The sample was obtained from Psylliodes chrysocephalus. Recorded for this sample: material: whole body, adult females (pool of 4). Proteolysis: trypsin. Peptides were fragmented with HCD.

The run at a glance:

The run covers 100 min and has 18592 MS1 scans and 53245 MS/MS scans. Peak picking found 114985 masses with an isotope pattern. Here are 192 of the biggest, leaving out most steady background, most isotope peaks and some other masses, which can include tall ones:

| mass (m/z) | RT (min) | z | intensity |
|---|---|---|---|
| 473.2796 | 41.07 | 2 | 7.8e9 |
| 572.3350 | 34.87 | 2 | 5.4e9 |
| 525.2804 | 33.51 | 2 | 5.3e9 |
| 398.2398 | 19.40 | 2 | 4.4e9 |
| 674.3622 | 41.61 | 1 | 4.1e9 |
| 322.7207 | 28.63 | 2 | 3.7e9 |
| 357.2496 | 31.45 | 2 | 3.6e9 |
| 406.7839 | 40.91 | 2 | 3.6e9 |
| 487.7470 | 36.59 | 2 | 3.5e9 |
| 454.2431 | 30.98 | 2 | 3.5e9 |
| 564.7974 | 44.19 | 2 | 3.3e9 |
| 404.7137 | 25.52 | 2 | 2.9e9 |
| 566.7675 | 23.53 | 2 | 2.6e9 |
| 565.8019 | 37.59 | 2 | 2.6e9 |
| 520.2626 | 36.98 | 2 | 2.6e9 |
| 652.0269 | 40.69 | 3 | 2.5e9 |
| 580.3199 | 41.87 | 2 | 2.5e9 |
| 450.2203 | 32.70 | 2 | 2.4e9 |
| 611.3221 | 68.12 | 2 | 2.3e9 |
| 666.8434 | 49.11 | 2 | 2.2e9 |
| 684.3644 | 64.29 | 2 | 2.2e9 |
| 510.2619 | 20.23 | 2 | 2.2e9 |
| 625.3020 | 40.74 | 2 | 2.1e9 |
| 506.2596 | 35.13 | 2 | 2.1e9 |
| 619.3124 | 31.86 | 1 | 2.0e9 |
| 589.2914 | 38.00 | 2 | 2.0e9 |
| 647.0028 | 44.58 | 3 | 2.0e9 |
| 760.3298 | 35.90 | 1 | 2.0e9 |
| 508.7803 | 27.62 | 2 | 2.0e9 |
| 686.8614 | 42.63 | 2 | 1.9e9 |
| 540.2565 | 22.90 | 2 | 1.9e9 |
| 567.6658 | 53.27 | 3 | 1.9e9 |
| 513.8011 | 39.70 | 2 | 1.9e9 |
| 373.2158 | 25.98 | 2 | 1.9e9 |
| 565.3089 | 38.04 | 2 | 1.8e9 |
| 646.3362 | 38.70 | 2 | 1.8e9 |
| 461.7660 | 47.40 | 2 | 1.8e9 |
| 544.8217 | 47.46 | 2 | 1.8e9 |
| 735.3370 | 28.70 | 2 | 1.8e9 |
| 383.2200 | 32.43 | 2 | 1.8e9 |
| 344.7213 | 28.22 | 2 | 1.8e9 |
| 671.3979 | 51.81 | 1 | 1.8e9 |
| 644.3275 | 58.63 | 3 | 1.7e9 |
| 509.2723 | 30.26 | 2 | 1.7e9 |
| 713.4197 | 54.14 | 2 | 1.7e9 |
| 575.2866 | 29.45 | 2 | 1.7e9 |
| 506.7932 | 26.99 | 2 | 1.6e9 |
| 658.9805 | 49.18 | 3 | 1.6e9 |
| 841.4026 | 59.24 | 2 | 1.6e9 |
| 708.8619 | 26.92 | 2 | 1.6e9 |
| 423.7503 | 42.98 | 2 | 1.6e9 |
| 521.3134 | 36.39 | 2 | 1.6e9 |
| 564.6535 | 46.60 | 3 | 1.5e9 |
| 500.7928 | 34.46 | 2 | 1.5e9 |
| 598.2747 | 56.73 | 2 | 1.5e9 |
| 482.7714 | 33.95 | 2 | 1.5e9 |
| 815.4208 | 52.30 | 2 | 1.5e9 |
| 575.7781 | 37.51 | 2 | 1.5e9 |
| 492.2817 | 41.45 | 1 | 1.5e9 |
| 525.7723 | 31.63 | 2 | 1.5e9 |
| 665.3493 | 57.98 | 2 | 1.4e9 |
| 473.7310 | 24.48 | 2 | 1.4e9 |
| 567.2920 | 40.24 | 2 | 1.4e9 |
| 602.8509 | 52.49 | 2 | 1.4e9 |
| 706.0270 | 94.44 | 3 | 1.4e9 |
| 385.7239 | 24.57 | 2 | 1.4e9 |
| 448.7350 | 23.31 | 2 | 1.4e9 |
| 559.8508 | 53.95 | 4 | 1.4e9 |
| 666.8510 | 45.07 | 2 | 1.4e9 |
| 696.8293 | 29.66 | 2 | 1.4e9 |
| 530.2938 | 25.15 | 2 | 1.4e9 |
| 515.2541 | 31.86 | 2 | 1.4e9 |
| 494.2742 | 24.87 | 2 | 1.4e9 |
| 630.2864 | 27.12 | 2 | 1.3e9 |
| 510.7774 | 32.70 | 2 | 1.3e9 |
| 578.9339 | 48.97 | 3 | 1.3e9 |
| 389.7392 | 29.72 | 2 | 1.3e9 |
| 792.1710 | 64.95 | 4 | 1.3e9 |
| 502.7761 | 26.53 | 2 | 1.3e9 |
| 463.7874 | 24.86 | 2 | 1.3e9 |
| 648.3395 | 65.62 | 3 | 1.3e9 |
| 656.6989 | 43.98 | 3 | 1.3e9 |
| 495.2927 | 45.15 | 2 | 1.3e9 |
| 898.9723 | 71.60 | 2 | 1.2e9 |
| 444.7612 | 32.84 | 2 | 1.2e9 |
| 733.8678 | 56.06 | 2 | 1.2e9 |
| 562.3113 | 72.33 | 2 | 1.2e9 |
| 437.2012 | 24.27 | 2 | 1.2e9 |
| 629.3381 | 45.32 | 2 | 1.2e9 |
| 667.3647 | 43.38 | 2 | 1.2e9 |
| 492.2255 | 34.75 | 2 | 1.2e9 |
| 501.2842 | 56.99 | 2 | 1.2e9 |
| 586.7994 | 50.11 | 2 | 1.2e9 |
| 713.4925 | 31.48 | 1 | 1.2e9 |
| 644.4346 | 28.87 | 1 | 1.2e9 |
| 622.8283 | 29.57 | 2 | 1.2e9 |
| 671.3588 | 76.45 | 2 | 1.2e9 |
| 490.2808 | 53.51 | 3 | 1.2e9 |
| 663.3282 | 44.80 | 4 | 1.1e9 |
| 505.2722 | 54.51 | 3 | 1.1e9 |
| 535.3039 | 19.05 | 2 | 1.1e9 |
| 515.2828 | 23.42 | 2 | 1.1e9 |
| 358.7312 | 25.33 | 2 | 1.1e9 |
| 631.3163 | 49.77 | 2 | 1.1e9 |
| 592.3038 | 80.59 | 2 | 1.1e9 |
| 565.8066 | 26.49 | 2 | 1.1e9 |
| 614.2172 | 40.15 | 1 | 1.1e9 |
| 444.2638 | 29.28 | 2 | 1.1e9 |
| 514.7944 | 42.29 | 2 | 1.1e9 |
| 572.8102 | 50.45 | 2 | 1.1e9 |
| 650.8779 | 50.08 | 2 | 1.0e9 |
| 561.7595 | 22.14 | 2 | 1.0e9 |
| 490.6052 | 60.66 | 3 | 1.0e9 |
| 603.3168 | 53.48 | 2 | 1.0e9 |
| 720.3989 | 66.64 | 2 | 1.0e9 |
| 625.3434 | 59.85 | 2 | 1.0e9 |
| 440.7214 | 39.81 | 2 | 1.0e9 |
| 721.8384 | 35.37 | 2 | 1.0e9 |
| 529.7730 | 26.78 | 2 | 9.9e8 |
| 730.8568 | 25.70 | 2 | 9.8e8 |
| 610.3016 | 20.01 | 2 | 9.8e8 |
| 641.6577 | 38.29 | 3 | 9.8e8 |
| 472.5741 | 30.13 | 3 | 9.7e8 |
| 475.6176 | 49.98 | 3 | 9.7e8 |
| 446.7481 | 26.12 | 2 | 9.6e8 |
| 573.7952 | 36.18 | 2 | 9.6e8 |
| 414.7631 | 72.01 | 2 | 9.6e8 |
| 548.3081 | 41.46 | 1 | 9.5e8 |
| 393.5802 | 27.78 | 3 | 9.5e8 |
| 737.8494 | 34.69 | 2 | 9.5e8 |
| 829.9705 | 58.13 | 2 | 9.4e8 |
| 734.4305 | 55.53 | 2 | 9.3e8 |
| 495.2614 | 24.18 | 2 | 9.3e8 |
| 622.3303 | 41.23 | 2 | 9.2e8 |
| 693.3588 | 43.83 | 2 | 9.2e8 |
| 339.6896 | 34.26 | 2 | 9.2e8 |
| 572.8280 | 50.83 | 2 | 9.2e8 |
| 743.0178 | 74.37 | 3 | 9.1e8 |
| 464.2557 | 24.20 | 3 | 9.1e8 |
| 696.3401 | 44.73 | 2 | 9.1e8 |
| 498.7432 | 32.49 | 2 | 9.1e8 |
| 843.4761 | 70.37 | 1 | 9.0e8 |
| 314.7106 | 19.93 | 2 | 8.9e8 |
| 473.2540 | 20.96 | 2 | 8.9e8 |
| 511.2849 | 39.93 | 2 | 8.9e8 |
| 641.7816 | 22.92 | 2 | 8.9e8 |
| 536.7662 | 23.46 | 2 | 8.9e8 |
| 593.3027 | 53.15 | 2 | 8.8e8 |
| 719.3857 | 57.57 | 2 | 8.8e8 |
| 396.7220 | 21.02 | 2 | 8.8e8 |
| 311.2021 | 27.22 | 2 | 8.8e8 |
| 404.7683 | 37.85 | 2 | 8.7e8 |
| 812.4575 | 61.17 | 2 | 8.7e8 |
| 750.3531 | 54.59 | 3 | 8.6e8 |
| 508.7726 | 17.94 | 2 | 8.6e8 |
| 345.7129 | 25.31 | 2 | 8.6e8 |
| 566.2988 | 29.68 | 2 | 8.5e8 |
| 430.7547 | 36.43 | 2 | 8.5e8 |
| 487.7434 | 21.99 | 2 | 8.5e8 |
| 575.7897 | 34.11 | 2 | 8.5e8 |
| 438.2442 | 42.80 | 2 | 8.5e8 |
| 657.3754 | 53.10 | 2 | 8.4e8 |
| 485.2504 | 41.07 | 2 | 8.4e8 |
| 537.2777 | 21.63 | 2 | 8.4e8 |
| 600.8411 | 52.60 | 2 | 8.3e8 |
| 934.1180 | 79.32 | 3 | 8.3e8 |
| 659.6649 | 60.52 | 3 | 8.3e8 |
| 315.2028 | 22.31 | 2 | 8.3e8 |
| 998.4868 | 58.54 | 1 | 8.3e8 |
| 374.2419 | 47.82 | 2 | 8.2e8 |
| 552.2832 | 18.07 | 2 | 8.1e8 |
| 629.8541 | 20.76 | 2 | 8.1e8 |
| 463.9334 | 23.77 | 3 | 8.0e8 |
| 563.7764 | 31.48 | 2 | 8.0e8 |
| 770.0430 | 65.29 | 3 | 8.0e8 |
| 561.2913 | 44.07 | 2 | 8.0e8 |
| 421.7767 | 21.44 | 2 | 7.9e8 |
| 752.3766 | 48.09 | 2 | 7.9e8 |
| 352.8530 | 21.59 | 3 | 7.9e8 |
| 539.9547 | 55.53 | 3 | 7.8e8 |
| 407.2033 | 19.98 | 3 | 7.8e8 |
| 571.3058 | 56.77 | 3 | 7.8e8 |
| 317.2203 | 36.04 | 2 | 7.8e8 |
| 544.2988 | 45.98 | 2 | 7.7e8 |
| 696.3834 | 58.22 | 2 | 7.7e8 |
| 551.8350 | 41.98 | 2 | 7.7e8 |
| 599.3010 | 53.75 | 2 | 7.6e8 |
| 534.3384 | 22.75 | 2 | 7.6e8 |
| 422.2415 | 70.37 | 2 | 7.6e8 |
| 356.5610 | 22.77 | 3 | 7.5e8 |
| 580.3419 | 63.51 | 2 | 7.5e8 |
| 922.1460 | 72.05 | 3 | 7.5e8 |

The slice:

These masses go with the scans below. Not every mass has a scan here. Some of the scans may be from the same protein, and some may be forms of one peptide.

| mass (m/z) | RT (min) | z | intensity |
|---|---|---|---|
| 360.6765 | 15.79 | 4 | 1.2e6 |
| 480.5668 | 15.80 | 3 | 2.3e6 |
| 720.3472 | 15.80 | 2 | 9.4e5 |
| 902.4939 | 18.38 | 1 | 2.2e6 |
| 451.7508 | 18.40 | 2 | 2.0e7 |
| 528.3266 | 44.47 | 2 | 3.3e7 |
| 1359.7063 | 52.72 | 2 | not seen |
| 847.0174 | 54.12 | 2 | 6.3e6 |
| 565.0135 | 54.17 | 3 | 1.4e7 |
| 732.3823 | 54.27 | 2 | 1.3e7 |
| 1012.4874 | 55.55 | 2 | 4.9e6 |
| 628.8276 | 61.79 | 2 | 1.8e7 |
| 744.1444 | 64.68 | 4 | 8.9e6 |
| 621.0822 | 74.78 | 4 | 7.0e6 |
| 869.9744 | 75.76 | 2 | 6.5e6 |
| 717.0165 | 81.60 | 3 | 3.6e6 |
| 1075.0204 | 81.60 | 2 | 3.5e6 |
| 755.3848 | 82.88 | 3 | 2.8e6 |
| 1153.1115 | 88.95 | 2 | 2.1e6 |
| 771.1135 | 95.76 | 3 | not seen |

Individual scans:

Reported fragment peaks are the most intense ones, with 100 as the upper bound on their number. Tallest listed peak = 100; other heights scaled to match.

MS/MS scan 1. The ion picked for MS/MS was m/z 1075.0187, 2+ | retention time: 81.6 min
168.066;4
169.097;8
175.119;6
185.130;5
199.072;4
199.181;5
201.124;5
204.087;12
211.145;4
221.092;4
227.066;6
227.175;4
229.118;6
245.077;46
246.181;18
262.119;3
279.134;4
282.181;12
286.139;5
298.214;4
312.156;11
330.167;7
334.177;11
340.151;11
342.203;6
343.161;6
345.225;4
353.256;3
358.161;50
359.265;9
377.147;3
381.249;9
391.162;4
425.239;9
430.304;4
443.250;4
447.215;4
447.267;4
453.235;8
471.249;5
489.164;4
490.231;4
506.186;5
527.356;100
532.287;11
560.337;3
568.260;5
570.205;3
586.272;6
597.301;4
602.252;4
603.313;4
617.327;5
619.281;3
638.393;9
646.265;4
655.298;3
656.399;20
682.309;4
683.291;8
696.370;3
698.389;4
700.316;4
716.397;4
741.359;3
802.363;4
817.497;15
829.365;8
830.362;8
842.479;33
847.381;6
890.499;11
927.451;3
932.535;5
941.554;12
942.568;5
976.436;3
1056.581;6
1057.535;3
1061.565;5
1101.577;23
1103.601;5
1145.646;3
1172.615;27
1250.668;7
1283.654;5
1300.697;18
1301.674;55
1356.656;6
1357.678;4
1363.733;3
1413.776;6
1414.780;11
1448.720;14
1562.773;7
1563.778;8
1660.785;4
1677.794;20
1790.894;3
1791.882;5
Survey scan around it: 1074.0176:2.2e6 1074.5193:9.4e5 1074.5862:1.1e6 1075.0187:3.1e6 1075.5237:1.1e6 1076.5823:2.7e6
Labelled peaks: 246.181 = y2; 359.265 = y3; 430.304 = y4; 527.356 = y5; 656.399 = y6; 842.479 = y7; 941.554 = y8; 1101.577 = y9; 1172.615 = y10; 1448.720 = y12; 1562.773 = y13; 1677.794 = y14; 1790.894 = y15; 245.077 = b2; 358.161 = b3; 471.249 = b4; 586.272 = b5; 700.316 = b6; 847.381 = b7; 976.436 = b8; 638.393 = y6-H2O; 1283.654 = y11-H2O; 1660.785 = y14-NH3; 227.066 = b2-H2O; 340.151 = b3-H2O; 453.235 = b4-H2O; 568.260 = b5-H2O; 682.309 = b6-H2O; 683.291 = b6-NH3; 829.365 = b7-H2O; 830.362 = b7-NH3; 330.167 = a3; 443.250 = a4; 169.097 = int. PA; 185.130 = int. AI; 199.181 = int. II-CO; 201.124 = int. DI-CO; 227.175 = int. II; 229.118 = int. DI; 262.119 = int. NF; 282.181 = int. PAI; 342.203 = int. DII; 343.161 = int. IDN; 377.147 = int. DNF; 381.249 = int. PAIV; 391.162 = int. NFE; 490.231 = int. IDNF; 506.186 = int. DNFE; 1563.778 = y13 M+1; 1791.882 = y15 M+1
Ranking:
  EDIIDNFEAC[Carbamidomethyl]VWEPAIVK as its M+1 isotope - confident
Source protein: T-complex protein 1 subunit eta (PSYICH_LOCUS4413, A0A9P0CRP6)

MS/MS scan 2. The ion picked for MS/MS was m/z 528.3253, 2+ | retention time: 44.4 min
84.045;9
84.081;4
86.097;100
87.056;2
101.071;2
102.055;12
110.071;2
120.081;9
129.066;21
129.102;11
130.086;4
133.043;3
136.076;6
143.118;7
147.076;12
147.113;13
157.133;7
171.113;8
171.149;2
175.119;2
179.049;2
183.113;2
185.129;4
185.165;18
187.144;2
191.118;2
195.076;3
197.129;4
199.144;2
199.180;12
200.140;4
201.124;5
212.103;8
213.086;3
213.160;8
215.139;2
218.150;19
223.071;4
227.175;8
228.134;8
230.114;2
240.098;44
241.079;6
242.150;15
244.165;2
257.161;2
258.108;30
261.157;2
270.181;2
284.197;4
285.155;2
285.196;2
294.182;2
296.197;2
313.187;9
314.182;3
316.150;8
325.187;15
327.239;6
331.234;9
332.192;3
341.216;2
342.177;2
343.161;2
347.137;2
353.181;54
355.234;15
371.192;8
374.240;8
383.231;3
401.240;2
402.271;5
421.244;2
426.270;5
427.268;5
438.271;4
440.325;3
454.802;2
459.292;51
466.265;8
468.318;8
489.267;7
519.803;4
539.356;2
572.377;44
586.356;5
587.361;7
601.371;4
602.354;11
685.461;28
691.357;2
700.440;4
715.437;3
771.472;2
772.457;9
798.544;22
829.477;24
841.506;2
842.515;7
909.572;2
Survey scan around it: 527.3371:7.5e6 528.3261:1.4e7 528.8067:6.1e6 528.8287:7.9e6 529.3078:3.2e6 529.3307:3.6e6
Labelled peaks: 147.113 = y1; 218.150 = y2; 331.234 = y3; 402.271 = y4; 459.292 = y5; 572.377 = y6; 685.461 = y7; 798.544 = y8; 258.108 = b2; 371.192 = b3; 129.102 = y1-H2O; 130.086 = y1-NH3; 200.140 = y2-H2O; 201.124 = y2-NH3; 909.572 = y9-NH3; 240.098 = b2-H2O; 241.079 = b2-NH3; 353.181 = b3-H2O; 466.265 = b4-H2O; 102.055 = a1; 230.114 = a2; 129.066 = int. GA; 143.118 = int. IG-CO; 157.133 = int. AI-CO; 171.113 = int. IG; 185.129 = int. AI; 199.180 = int. LL-CO; 227.175 = int. LL; 242.150 = int. QL; 313.187 = int. GAIA; 84.045 = Imm-E-H2O; 84.081 = Imm-K-NH3; 86.097 = Imm-L/I; 101.071 = Imm-Q
Ranking:
  EQLLIGAIAK - confident
Source protein: T-complex protein 1 subunit eta (PSYICH_LOCUS4413, A0A9P0CRP6)
Another precursor seems to contribute: LVAAIPTLAGK, charge 2, m/z 527.34; its peaks: 213.160 = b2; 284.197 = b3; 355.234 = b4; 468.318 = b5; 586.356 = y6

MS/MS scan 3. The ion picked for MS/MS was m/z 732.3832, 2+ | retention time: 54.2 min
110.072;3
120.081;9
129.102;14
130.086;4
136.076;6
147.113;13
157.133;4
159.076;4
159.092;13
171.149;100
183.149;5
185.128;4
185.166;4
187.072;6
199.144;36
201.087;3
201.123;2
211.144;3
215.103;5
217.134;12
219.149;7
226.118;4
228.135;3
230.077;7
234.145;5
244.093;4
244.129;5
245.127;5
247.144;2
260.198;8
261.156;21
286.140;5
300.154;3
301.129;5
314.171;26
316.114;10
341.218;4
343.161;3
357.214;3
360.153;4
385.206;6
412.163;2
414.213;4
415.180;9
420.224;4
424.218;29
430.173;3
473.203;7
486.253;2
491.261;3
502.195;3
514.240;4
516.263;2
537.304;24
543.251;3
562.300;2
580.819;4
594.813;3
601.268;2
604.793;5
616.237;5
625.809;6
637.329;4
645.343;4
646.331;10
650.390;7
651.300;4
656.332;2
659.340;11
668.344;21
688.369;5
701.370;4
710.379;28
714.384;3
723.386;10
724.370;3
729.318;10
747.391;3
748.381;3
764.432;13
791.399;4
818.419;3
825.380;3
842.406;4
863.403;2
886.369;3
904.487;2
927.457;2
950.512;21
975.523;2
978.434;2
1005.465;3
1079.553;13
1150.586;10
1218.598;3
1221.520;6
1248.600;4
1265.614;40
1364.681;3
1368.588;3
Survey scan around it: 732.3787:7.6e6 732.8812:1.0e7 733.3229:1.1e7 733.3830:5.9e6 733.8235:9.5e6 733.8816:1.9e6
Labelled peaks: 147.113 = y1; 261.156 = y2; 424.218 = y3; 537.304 = y4; 650.390 = y5; 764.432 = y6; 950.512 = y7; 1079.553 = y8; 1150.586 = y9; 1265.614 = y10; 1364.681 = y11; 199.144 = b2; 314.171 = b3; 385.206 = b4; 927.457 = b8; 129.102 = y1-H2O; 130.086 = y1-NH3; 244.129 = y2-NH3; 1248.600 = y10-NH3; 171.149 = a2; 357.214 = a4; 159.076 = int. DA-CO; 187.072 = int. DA; 201.087 = int. AE; 215.103 = int. VD; 228.135 = int. NI; 286.140 = int. VDA; 301.129 = int. WN; 316.114 = int. DAE; 341.218 = int. NIL; 412.163 = int. EWN-H2O; 414.213 = int. WNI; 415.180 = int. VDAE; 430.173 = int. EWN; 502.195 = int. DAEW; 136.076 = Imm-Y; 159.092 = Imm-W
Ranking:
  VVDAEWNILYNK - confident
Source protein: T-complex protein 1 subunit eta (PSYICH_LOCUS4413, A0A9P0CRP6)

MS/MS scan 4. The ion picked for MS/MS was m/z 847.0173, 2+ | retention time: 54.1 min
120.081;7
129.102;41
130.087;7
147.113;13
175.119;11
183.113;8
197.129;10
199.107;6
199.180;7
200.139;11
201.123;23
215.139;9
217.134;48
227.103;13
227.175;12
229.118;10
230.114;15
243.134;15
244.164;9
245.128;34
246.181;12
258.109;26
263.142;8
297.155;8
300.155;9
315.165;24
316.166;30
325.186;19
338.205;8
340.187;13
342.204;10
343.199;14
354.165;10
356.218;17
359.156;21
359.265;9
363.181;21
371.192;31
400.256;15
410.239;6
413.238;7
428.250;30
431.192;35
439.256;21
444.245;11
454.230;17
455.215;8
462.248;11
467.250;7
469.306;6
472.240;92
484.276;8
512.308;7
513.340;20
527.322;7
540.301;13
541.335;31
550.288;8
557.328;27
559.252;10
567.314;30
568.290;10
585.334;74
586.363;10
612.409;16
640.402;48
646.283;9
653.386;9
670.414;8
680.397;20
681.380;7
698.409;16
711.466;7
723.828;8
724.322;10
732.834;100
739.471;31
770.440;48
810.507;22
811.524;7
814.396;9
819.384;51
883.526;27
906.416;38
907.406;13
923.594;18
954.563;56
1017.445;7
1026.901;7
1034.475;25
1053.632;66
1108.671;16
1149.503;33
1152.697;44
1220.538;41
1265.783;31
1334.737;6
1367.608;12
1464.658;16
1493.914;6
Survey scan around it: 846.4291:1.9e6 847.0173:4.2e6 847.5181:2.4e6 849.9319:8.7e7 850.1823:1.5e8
Labelled peaks: 147.113 = y1; 246.181 = y2; 359.265 = y3; 770.440 = y7; 883.526 = y8; 954.563 = y9; 1053.632 = y10; 527.322 = y10++; 1152.697 = y11; 1265.783 = y12; 200.139 = b2; 315.165 = b3; 428.250 = b4; 541.335 = b5; 640.402 = b6; 739.471 = b7; 810.507 = b8; 923.594 = b9; 1108.671 = b11; 129.102 = y1-H2O; 130.087 = y1-NH3; 183.113 = b2-NH3; 297.155 = b3-H2O; 410.239 = b4-H2O; 400.256 = a4; 513.340 = a5; 612.409 = a6; 300.155 = int. ADI; 340.187 = int. PEL; 342.204 = int. DIL; 413.238 = int. ADIL; 439.256 = int. PELV
Ranking:
  KADILVVAIGQPELVK - confident
Source protein: C-1-tetrahydrofolate synthase, cytoplasmic (PSYICH_LOCUS15104, A0A9P0GLG2)

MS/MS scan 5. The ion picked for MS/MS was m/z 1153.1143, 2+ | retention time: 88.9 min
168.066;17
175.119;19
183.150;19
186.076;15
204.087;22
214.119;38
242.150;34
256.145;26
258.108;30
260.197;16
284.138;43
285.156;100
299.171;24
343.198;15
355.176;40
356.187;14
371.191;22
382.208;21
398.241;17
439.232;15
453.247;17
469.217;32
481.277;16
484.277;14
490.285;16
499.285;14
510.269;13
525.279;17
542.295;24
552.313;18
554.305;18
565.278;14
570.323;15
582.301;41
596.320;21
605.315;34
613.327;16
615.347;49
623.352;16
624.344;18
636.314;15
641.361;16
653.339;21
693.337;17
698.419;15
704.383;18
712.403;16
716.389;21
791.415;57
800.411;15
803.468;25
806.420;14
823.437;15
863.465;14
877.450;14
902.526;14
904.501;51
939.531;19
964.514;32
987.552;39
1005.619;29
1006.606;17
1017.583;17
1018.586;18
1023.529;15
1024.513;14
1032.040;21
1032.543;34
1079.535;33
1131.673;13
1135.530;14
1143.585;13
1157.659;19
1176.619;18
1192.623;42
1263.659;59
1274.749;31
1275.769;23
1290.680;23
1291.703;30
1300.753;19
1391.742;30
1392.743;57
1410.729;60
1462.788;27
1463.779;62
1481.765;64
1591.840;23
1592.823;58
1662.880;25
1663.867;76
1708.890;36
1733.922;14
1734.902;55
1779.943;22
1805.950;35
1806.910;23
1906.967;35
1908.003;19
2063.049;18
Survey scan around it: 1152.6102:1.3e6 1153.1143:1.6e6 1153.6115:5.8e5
Labelled peaks: 260.197 = y2; 490.285 = y4; 605.315 = y5; 704.383 = y6; 791.415 = y7; 904.501 = y8; 1017.583 = y9; 1290.680 = y11; 1391.742 = y12; 1462.788 = y13; 1591.840 = y14; 1662.880 = y15; 1733.922 = y16; 214.119 = b2; 285.156 = b3; 398.241 = b4; 499.285 = b5; 570.323 = b6; 641.361 = b7; 712.403 = b8; 481.277 = b5-H2O; 552.313 = b6-H2O; 623.352 = b7-H2O; 624.344 = b7-NH3; 823.437 = b9-H2O; 1143.585 = precursor-NH3++; 299.171 = int. NAL; 1018.586 = y9 M+1; 1392.743 = y12 M+1
Ranking:
  VNALTAAAEATC[Carbamidomethyl]LILSVDETIK as its M+2 isotope - confident
Source protein: T-complex protein 1 subunit eta (PSYICH_LOCUS4413, A0A9P0CRP6)

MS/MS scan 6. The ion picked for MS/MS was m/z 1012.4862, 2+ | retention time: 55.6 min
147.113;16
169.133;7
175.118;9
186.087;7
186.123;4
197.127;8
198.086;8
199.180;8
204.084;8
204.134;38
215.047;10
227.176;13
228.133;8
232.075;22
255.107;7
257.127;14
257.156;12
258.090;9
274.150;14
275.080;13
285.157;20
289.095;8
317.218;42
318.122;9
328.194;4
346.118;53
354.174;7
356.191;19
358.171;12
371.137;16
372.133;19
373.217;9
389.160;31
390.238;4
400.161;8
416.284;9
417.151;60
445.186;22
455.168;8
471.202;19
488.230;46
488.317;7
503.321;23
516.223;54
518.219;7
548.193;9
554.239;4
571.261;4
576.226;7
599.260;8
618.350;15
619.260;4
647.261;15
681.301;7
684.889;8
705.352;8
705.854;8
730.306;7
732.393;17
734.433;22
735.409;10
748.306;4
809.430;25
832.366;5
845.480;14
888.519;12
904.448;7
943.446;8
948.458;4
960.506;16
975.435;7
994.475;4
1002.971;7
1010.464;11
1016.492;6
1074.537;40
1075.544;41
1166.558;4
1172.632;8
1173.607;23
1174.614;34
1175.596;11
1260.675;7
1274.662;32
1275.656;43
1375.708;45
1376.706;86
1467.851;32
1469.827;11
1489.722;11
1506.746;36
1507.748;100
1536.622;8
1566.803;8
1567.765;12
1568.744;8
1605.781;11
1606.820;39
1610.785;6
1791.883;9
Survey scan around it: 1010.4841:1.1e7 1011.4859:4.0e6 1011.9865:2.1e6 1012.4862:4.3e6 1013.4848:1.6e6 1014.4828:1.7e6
Labelled peaks: 147.113 = y1; 204.134 = y2; 317.218 = y3; 416.284 = y4; 503.321 = y5; 618.350 = y6; 732.393 = y7; 845.480 = y8; 960.506 = y9; 1074.537 = y10; 1173.607 = y11; 1274.662 = y12; 1375.708 = y13; 1506.746 = y14; 232.075 = b2; 289.095 = b3; 346.118 = b4; 417.151 = b5; 516.223 = b6; 647.261 = b7; 748.306 = b8; 186.123 = y2-H2O; 1489.722 = y14-NH3; 730.306 = b8-H2O; 204.084 = a2; 318.122 = a4; 389.160 = a5; 488.230 = a6; 1002.971 = precursor-NH3++; 186.087 = int. GGA; 228.133 = int. GAV; 275.080 = int. C[Carbamidomethyl]GG; 285.157 = int. GGAV; 1075.544 = y10 M+1; 1174.614 = y11 M+1; 1275.656 = y12 M+1; 1376.706 = y13 M+1; 1507.748 = y14 M+1
Ranking:
  AC[Carbamidomethyl]GGAVMTTVNDLNDSVLGK as its M+2 isotope - confident
Source protein: T-complex protein 1 subunit eta (PSYICH_LOCUS4413, A0A9P0CRP6)

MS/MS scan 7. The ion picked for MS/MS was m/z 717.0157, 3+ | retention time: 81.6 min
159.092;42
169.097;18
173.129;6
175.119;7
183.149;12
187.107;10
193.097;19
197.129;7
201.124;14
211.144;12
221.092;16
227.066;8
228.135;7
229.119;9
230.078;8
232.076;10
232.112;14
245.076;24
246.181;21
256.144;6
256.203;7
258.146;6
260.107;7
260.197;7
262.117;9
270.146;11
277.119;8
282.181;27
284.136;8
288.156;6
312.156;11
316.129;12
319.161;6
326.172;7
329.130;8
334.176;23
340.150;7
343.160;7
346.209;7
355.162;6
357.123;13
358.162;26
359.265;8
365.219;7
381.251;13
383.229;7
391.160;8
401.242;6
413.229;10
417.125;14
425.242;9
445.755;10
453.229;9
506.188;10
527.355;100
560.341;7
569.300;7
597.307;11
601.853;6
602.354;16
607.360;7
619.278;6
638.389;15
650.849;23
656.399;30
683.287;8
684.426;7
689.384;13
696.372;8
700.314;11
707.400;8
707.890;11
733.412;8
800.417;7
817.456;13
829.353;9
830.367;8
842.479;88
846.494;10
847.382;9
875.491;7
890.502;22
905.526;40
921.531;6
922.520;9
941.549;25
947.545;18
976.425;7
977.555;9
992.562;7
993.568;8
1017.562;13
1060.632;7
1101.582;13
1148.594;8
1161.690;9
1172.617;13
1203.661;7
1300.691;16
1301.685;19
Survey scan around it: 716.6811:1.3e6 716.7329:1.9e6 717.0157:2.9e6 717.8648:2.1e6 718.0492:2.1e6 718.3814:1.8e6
Labelled peaks: 246.181 = y2; 359.265 = y3; 527.355 = y5; 656.399 = y6; 842.479 = y7; 941.549 = y8; 1101.582 = y9; 1172.617 = y10; 245.076 = b2; 358.162 = b3; 700.314 = b6; 847.382 = b7; 976.425 = b8; 638.389 = y6-H2O; 413.229 = y7-NH3++; 227.066 = b2-H2O; 340.150 = b3-H2O; 453.229 = b4-H2O; 683.287 = b6-NH3; 830.367 = b7-NH3; 282.181 = int. PAI; 343.160 = int. IDN; 381.251 = int. PAIV; 391.160 = int. NFE; 506.188 = int. DNFE; 159.092 = Imm-W
Ranking:
  EDIIDNFEAC[Carbamidomethyl]VWEPAIVK as its M+1 isotope - confident
Source protein: T-complex protein 1 subunit eta (PSYICH_LOCUS4413, A0A9P0CRP6)

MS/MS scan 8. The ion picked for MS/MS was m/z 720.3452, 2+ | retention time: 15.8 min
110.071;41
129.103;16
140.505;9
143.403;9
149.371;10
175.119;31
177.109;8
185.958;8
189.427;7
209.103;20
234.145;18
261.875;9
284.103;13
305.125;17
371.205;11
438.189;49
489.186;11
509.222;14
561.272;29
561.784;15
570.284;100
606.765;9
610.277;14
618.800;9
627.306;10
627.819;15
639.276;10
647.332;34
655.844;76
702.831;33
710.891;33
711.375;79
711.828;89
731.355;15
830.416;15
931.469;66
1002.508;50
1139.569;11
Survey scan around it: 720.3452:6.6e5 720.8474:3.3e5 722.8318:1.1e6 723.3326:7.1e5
Labelled peaks: 234.145 = y2; 371.205 = y3; 731.355 = y6; 830.416 = y7; 931.469 = y8; 1002.508 = y9; 1139.569 = y10; 570.284 = y10++; 627.306 = y11++; 438.189 = b3; 509.222 = b4; 610.277 = b5; 129.103 = y1-H2O; 561.272 = y10-H2O++; 618.800 = y11-NH3++; 284.103 = b2-NH3; 711.828 = precursor-NH3++; 209.103 = int. HA; 110.071 = Imm-H
Ranking:
  WNHATVTVC[Carbamidomethyl]HSK - confident
Source protein: C-1-tetrahydrofolate synthase, cytoplasmic (PSYICH_LOCUS15104, A0A9P0GLG2)

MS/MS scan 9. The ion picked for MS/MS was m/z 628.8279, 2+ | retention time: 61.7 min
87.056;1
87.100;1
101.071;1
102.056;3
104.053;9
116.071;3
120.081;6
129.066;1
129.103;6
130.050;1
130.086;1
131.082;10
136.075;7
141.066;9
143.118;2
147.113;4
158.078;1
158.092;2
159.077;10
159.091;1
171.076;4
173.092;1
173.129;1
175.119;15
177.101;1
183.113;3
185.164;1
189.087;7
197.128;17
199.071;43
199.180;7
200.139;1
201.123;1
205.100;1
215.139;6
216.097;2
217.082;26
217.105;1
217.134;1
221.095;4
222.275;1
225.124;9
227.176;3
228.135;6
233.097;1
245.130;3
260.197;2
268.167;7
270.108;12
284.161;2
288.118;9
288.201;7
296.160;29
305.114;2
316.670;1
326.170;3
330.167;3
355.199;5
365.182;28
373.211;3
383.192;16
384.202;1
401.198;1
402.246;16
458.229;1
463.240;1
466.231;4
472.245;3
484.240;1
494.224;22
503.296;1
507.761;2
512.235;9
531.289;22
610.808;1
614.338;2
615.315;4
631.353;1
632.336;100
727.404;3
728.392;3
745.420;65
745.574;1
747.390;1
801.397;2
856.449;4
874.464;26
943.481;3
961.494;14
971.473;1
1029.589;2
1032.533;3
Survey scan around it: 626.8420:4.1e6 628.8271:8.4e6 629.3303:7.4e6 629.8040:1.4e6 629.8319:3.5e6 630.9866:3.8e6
Labelled peaks: 175.119 = y1; 288.201 = y2; 402.246 = y3; 531.289 = y4; 632.336 = y5; 316.670 = y5++; 745.420 = y6; 373.211 = y6++; 874.464 = y7; 961.494 = y8; 1032.533 = y9; 225.124 = b2; 296.160 = b3; 383.192 = b4; 512.235 = b5; 158.092 = y1-NH3; 615.315 = y5-NH3; 727.404 = y6-H2O; 728.392 = y6-NH3; 856.449 = y7-H2O; 943.481 = y8-H2O; 472.245 = y8-H2O++; 507.761 = y9-H2O++; 365.182 = b4-H2O; 494.224 = b5-H2O; 197.128 = a2; 268.167 = a3; 355.199 = a4; 484.240 = a5; 131.082 = int. AS-CO; 141.066 = int. AS-H2O; 159.077 = int. AS; 189.087 = int. SE-CO; 199.071 = int. SE-H2O; 200.139 = int. NL-CO; 215.139 = int. IT; 217.082 = int. SE; 228.135 = int. NL; 270.108 = int. ASE-H2O; 288.118 = int. ASE; 330.167 = int. SEI; 87.056 = Imm-N; 101.071 = Imm-Q; 102.056 = Imm-E
Ranking:
  [Gln->pyro-Glu]-QIASEITENLR - confident
Source protein: C-1-tetrahydrofolate synthase, cytoplasmic (PSYICH_LOCUS15104, A0A9P0GLG2)

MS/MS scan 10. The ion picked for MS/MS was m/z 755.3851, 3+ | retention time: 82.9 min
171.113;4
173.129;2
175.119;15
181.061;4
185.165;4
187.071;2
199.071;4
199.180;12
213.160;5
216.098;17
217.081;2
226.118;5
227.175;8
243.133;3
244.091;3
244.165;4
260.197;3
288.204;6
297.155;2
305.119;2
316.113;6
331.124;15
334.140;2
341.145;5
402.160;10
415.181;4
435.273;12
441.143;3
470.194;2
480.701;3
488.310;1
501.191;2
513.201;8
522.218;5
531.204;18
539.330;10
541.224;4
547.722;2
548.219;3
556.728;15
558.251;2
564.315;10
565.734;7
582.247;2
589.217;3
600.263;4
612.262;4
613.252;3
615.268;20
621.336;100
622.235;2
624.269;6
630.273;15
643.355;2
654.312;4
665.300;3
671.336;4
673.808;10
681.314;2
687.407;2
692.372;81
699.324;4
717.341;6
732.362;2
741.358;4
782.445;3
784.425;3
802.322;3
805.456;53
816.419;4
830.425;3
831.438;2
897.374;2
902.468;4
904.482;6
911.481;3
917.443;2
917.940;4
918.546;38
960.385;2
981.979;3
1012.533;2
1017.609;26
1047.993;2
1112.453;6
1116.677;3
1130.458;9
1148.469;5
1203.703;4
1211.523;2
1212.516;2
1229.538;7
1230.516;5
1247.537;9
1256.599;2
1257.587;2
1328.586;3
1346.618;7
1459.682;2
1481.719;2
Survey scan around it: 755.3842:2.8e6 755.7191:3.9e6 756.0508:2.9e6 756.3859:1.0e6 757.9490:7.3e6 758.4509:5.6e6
Labelled peaks: 175.119 = y1; 288.204 = y2; 435.273 = y3; 564.315 = y4; 621.336 = y5; 692.372 = y6; 805.456 = y7; 918.546 = y8; 1017.609 = y9; 1116.677 = y10; 1203.703 = y11; 216.098 = b2; 331.124 = b3; 402.160 = b4; 531.204 = b5; 630.273 = b6; 802.322 = b8; 960.385 = b10; 1148.469 = b12; 1247.537 = b13; 1346.618 = b14; 1459.682 = b15; 199.071 = b2-NH3; 612.262 = b6-H2O; 613.252 = b6-NH3; 1130.458 = b12-H2O; 1229.538 = b13-H2O; 1230.516 = b13-NH3; 1328.586 = b14-H2O; 185.165 = int. VL-CO; 187.071 = int. DA; 199.180 = int. LL-CO; 213.160 = int. VL; 227.175 = int. LL; 244.091 = int. QD; 316.113 = int. DAE; 334.140 = int. GEF; 415.181 = int. DAEV
Ranking:
  SQDAEVGDGTTSVVLLAGEFLR - confident
Source protein: T-complex protein 1 subunit eta (PSYICH_LOCUS4413, A0A9P0CRP6)

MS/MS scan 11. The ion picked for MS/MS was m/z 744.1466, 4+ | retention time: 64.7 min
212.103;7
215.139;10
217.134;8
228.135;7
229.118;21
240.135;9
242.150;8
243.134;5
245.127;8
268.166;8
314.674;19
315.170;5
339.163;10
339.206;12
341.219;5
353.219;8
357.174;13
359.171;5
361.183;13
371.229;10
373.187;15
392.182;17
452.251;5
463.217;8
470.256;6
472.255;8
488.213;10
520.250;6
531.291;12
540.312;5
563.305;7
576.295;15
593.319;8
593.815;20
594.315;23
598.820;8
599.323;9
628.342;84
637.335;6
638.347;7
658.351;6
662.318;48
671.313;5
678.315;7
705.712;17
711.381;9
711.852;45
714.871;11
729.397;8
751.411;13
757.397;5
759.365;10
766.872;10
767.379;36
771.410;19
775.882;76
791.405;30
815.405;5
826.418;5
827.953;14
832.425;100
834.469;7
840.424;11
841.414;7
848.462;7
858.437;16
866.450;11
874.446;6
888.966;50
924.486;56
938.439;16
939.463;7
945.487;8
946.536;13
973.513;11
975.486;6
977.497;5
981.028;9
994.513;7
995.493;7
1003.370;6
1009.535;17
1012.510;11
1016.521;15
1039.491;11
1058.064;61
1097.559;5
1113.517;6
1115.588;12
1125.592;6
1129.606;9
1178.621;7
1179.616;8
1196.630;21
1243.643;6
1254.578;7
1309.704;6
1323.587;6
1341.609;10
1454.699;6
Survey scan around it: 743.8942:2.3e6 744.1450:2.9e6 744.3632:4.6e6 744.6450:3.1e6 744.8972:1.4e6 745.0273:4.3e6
Labelled peaks: 751.411 = y6; 576.295 = y9++; 662.318 = y11++; 711.852 = y12++; 775.882 = y13++; 832.425 = y14++; 888.966 = y15++; 924.486 = y16++; 981.028 = y17++; 1009.535 = y18++; 1058.064 = y19++; 705.712 = y19+++; 371.229 = b3; 729.397 = b6; 858.437 = b7; 1012.510 = b9; 1125.592 = b10; 563.305 = b10++; 1196.630 = b11; 598.820 = b11++; 1309.704 = b12; 766.872 = y13-H2O++; 240.135 = b2-H2O; 353.219 = b3-H2O; 711.381 = b6-H2O; 840.424 = b7-H2O; 841.414 = b7-NH3; 1178.621 = b11-H2O; 1179.616 = b11-NH3; 212.103 = int. PN; 228.135 = int. QV; 242.150 = int. LQ; 268.166 = int. PGL; 339.206 = int. PGLA; 341.219 = int. LQV; 359.171 = int. PNF; 472.255 = int. LPNF; 488.213 = int. PNFE; 599.323 = b11++ M+1; 767.379 = y13-H2O++ M+1
Ranking:
  EKLPNFEPGLAILQVGDREDSNVYIR as its M+1 isotope - confident
Source protein: C-1-tetrahydrofolate synthase, cytoplasmic (PSYICH_LOCUS15104, A0A9P0GLG2)

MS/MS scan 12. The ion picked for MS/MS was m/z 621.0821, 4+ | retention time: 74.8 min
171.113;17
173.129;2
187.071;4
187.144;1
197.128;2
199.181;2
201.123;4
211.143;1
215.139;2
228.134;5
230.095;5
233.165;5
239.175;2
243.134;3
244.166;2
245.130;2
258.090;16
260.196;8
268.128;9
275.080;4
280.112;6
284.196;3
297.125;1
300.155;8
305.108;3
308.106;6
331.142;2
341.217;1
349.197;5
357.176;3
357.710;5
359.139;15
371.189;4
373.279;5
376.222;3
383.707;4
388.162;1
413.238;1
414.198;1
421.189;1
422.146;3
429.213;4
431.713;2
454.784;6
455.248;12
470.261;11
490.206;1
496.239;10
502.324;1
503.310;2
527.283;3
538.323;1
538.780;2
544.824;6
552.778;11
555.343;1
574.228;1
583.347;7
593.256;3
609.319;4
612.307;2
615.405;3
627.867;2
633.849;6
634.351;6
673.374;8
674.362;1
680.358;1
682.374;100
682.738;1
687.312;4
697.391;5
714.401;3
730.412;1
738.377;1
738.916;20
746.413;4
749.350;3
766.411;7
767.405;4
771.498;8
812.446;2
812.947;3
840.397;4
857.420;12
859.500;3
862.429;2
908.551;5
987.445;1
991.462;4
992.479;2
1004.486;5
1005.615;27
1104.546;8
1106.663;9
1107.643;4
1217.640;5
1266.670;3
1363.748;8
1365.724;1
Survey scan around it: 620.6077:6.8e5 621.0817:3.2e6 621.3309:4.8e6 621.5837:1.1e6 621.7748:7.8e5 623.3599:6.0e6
Labelled peaks: 260.196 = y2; 373.279 = y3; 187.144 = y3++; 502.324 = y4; 615.405 = y5; 771.498 = y7; 908.551 = y8; 454.784 = y8++; 1005.615 = y9; 503.310 = y9++; 1106.663 = y10; 1266.670 = y11; 633.849 = y11++; 1363.748 = y12; 682.374 = y12++; 455.248 = y12+++; 738.916 = y13++; 812.446 = y14++; 171.113 = b2; 284.196 = b3; 341.217 = b4; 470.261 = b5; 583.347 = b6; 697.391 = b7; 857.420 = b8; 1004.486 = b9; 544.824 = y10-H2O++; 673.374 = y12-H2O++; 730.412 = y13-NH3++; 680.358 = b7-NH3; 840.397 = b8-NH3; 987.445 = b9-NH3; 187.071 = int. GE; 211.143 = int. LP; 215.139 = int. EL-CO; 228.134 = int. LN; 230.095 = int. PC[Carbamidomethyl]-CO; 243.134 = int. EL; 258.090 = int. PC[Carbamidomethyl]; 275.080 = int. NC[Carbamidomethyl]; 280.112 = int. C[Carbamidomethyl]F-CO; 300.155 = int. IGE; 308.106 = int. C[Carbamidomethyl]F; 357.176 = int. ELN; 359.139 = int. PC[Carbamidomethyl]T; 388.162 = int. LNC[Carbamidomethyl]; 413.238 = int. IGEL; 414.198 = int. GELN; 421.189 = int. C[Carbamidomethyl]FL; 422.146 = int. NC[Carbamidomethyl]F; 634.351 = y11++ M+1; 812.947 = y14++ M+1
Ranking:
  VAIGELNC[Carbamidomethyl]FLPC[Carbamidomethyl]TPHGVIELIK as its M+1 isotope - confident
Source protein: C-1-tetrahydrofolate synthase, cytoplasmic (PSYICH_LOCUS15104, A0A9P0GLG2)

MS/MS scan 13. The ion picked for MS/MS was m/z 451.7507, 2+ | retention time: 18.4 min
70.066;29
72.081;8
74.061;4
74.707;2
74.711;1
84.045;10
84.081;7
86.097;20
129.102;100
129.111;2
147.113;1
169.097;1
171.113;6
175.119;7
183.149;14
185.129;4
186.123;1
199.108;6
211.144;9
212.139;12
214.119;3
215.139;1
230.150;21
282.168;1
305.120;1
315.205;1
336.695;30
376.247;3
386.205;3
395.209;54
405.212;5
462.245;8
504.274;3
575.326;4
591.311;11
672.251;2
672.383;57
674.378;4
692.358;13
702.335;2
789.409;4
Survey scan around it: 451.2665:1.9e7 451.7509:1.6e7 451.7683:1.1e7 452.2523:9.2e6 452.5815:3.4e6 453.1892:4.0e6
Labelled peaks: 175.119 = y1; 405.212 = y3; 504.274 = y4; 591.311 = y5; 692.358 = y6; 789.409 = y7; 395.209 = y7++; 211.144 = b2; 386.205 = y7-H2O++; 183.149 = a2; 70.066 = Imm-P; 72.081 = Imm-V; 74.061 = Imm-T; 84.045 = Imm-E-H2O; 86.097 = Imm-L/I
Ranking:
  LPTSVTER - confident
Source protein: C-1-tetrahydrofolate synthase, cytoplasmic (PSYICH_LOCUS15104, A0A9P0GLG2)

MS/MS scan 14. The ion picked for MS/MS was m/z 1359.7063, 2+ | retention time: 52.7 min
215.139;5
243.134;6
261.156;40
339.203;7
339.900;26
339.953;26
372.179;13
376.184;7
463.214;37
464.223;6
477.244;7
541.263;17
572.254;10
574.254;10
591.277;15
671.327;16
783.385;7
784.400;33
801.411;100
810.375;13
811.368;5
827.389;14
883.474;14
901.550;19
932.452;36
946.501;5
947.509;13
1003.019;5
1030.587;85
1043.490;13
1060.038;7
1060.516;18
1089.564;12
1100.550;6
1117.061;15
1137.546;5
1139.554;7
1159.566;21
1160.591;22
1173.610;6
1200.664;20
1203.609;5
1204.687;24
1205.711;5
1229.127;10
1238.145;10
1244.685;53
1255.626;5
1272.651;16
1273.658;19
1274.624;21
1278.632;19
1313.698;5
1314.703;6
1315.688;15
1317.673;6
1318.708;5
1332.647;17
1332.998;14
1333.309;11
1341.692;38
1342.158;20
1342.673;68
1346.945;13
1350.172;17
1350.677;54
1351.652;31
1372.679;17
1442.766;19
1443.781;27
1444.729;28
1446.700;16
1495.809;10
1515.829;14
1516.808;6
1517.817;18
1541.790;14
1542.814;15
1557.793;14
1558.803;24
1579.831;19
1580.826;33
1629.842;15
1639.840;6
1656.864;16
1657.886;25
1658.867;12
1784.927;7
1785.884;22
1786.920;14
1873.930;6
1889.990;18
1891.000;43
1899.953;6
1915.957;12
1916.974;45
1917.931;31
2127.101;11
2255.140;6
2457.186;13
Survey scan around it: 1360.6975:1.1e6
Labelled peaks: 261.156 = y2; 376.184 = y3; 463.214 = y4; 591.277 = y5; 801.411 = y7; 932.452 = y8; 1060.516 = y9; 1159.566 = y10; 1272.651 = y11; 1442.766 = y13; 1579.831 = y14; 1889.990 = y17; 243.134 = b2; 372.179 = b3; 827.389 = b7; 1137.546 = b10; 1274.624 = b11; 1444.729 = b13; 1557.793 = b14; 1656.864 = b15; 1784.927 = b16; 1915.957 = b17; 574.254 = y5-NH3; 783.385 = y7-H2O; 1043.490 = y9-NH3; 1255.626 = y11-NH3; 2457.186 = y22-NH3; 1229.127 = y22-NH3++; 810.375 = b7-NH3; 1639.840 = b15-NH3; 215.139 = a2; 1350.172 = precursor-NH3++; 339.203 = int. PLQ; 541.263 = int. PLQSD; 1273.658 = y11 M+1; 1350.677 = precursor-NH3++ M+1; 1443.781 = y13 M+1; 1558.803 = b14 M+1; 1580.826 = y14 M+1; 1891.000 = y17 M+1; 1916.974 = b17 M+1
Ranking:
  LEELNNNPNVHGIIVQMPLQSDNK as its M+2 isotope - fairly confident
Source protein: C-1-tetrahydrofolate synthase, cytoplasmic (PSYICH_LOCUS15104, A0A9P0GLG2)

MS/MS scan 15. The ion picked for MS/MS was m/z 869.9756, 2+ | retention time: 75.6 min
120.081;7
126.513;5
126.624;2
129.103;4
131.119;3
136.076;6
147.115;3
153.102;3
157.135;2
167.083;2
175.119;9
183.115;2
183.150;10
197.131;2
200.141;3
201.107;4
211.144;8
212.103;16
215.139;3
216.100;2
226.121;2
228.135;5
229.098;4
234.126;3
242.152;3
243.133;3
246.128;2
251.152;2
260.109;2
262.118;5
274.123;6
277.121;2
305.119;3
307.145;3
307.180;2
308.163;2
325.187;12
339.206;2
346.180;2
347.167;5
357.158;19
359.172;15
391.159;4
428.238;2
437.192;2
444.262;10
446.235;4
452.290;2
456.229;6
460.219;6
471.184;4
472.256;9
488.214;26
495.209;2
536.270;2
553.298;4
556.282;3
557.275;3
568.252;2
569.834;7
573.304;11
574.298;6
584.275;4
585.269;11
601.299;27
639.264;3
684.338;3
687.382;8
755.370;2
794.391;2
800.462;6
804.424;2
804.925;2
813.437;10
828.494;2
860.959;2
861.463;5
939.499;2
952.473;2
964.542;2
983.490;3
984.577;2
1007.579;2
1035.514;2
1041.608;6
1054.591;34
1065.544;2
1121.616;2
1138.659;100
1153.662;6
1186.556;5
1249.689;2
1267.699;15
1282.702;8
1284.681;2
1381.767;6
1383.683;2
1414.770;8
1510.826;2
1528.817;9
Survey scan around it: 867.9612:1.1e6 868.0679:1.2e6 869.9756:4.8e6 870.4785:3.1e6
Labelled peaks: 175.119 = y1; 347.167 = y3; 446.235 = y4; 574.298 = y5; 687.382 = y6; 800.462 = y7; 984.577 = y9; 1041.608 = y10; 1138.659 = y11; 569.834 = y11++; 1267.699 = y12; 1414.770 = y13; 1528.817 = y14; 813.437 = y15++; 211.144 = b2; 325.187 = b3; 472.256 = b4; 601.299 = b5; 755.370 = b7; 939.499 = b9; 556.282 = y5-H2O; 557.275 = y5-NH3; 1249.689 = y12-H2O; 804.424 = y15-H2O++; 804.925 = y15-NH3++; 307.180 = b3-H2O; 308.163 = b3-NH3; 584.275 = b5-NH3; 183.150 = a2; 444.262 = a4; 573.304 = a5; 861.463 = precursor-NH3++; 200.141 = int. QV-CO; 212.103 = int. PN; 228.135 = int. QV; 234.126 = int. NF-CO; 242.152 = int. LQ; 262.118 = int. NF; 277.121 = int. FE; 359.172 = int. PNF; 391.159 = int. NFE; 452.290 = int. PGLAI; 488.214 = int. PNFE; 585.269 = int. PNFEP; 120.081 = Imm-F
Ranking:
  LPNFEPGLAILQVGDR - confident
Source protein: C-1-tetrahydrofolate synthase, cytoplasmic (PSYICH_LOCUS15104, A0A9P0GLG2)

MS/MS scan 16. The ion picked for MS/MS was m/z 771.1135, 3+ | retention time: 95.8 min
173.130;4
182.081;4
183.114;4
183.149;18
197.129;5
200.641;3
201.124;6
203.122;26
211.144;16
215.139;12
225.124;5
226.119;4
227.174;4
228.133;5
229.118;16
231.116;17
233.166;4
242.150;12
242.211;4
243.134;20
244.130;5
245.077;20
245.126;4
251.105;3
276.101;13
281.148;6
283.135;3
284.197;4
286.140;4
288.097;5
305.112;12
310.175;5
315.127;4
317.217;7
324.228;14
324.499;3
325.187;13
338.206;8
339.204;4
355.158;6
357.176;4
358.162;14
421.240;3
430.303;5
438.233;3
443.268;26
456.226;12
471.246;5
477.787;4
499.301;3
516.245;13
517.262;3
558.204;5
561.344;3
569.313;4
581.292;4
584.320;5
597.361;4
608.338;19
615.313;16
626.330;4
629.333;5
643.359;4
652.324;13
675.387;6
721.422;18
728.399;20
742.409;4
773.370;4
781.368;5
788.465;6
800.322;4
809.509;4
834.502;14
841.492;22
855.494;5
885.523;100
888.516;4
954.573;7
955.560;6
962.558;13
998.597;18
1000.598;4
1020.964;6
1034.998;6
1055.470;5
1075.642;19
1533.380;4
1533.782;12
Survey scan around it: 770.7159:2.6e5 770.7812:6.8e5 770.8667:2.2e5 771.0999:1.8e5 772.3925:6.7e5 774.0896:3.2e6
Labelled peaks: 317.217 = y3; 430.303 = y4; 561.344 = y5; 675.387 = y6; 788.465 = y7; 885.523 = y8; 443.268 = y8++; 998.597 = y9; 231.116 = b2; 516.245 = b5; 615.313 = b6; 728.399 = b7; 841.492 = b8; 954.573 = b9; 203.122 = a2; 284.197 = int. AVL; 286.140 = int. VDA; 324.228 = int. LLP; 325.187 = int. PLN; 358.162 = int. LDE; 456.226 = int. PLNM; 471.246 = int. LLDE; 569.313 = int. PLNMI; 626.330 = int. PLNMIG
Ranking:
  MVVDAVLLLDELLPLNMIGIK as its M+2 isotope - confident
Source protein: T-complex protein 1 subunit eta (PSYICH_LOCUS4413, A0A9P0CRP6)

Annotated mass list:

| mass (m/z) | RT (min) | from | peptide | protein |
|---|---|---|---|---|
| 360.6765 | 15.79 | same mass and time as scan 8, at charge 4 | WNHATVTVC[Carbamidomethyl]HSK | C-1-tetrahydrofolate synthase, cytoplasmic (A0A9P0GLG2) |
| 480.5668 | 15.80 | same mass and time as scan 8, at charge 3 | WNHATVTVC[Carbamidomethyl]HSK | C-1-tetrahydrofolate synthase, cytoplasmic (A0A9P0GLG2) |
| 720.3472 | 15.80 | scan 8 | WNHATVTVC[Carbamidomethyl]HSK | C-1-tetrahydrofolate synthase, cytoplasmic (A0A9P0GLG2) |
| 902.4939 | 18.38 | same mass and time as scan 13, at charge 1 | LPTSVTER | C-1-tetrahydrofolate synthase, cytoplasmic (A0A9P0GLG2) |
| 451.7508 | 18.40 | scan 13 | LPTSVTER | C-1-tetrahydrofolate synthase, cytoplasmic (A0A9P0GLG2) |
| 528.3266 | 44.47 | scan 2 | EQLLIGAIAK | T-complex protein 1 subunit eta (A0A9P0CRP6) |
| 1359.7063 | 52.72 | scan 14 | LEELNNNPNVHGIIVQMPLQSDNK as its M+2 isotope | C-1-tetrahydrofolate synthase, cytoplasmic (A0A9P0GLG2) |
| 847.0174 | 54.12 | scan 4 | KADILVVAIGQPELVK | C-1-tetrahydrofolate synthase, cytoplasmic (A0A9P0GLG2) |
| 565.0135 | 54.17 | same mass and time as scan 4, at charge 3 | KADILVVAIGQPELVK | C-1-tetrahydrofolate synthase, cytoplasmic (A0A9P0GLG2) |
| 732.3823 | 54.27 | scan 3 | VVDAEWNILYNK | T-complex protein 1 subunit eta (A0A9P0CRP6) |
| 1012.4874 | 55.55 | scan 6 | AC[Carbamidomethyl]GGAVMTTVNDLNDSVLGK as its M+2 isotope | T-complex protein 1 subunit eta (A0A9P0CRP6) |
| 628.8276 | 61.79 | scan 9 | [Gln->pyro-Glu]-QIASEITENLR | C-1-tetrahydrofolate synthase, cytoplasmic (A0A9P0GLG2) |
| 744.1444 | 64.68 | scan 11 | EKLPNFEPGLAILQVGDREDSNVYIR as its M+1 isotope | C-1-tetrahydrofolate synthase, cytoplasmic (A0A9P0GLG2) |
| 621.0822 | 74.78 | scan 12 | VAIGELNC[Carbamidomethyl]FLPC[Carbamidomethyl]TPHGVIELIK as its M+1 isotope | C-1-tetrahydrofolate synthase, cytoplasmic (A0A9P0GLG2) |
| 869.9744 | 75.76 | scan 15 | LPNFEPGLAILQVGDR | C-1-tetrahydrofolate synthase, cytoplasmic (A0A9P0GLG2) |
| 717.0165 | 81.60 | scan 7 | EDIIDNFEAC[Carbamidomethyl]VWEPAIVK as its M+1 isotope | T-complex protein 1 subunit eta (A0A9P0CRP6) |
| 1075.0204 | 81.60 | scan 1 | EDIIDNFEAC[Carbamidomethyl]VWEPAIVK as its M+1 isotope | T-complex protein 1 subunit eta (A0A9P0CRP6) |
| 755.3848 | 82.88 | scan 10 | SQDAEVGDGTTSVVLLAGEFLR | T-complex protein 1 subunit eta (A0A9P0CRP6) |
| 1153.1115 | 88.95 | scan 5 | VNALTAAAEATC[Carbamidomethyl]LILSVDETIK as its M+2 isotope | T-complex protein 1 subunit eta (A0A9P0CRP6) |
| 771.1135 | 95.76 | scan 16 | MVVDAVLLLDELLPLNMIGIK as its M+2 isotope | T-complex protein 1 subunit eta (A0A9P0CRP6) |

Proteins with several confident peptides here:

- Scans 1, 2, 3, 5, 6, 7, 10 and 16: 7 peptides of T-complex protein 1 subunit eta (PSYICH_LOCUS4413, A0A9P0CRP6). These scans cover residues 85-106, 178-198, 266-277, 325-344, 431-440 and 482-521 of its 540 residues.
- Scans 4, 8, 9, 11, 12, 13, 14 and 15: 8 peptides of C-1-tetrahydrofolate synthase, cytoplasmic (PSYICH_LOCUS15104, A0A9P0GLG2). These scans cover residues 42-52, 60-85, 103-110, 116-139, 166-187, 217-228 and 238-253 of its 965 residues.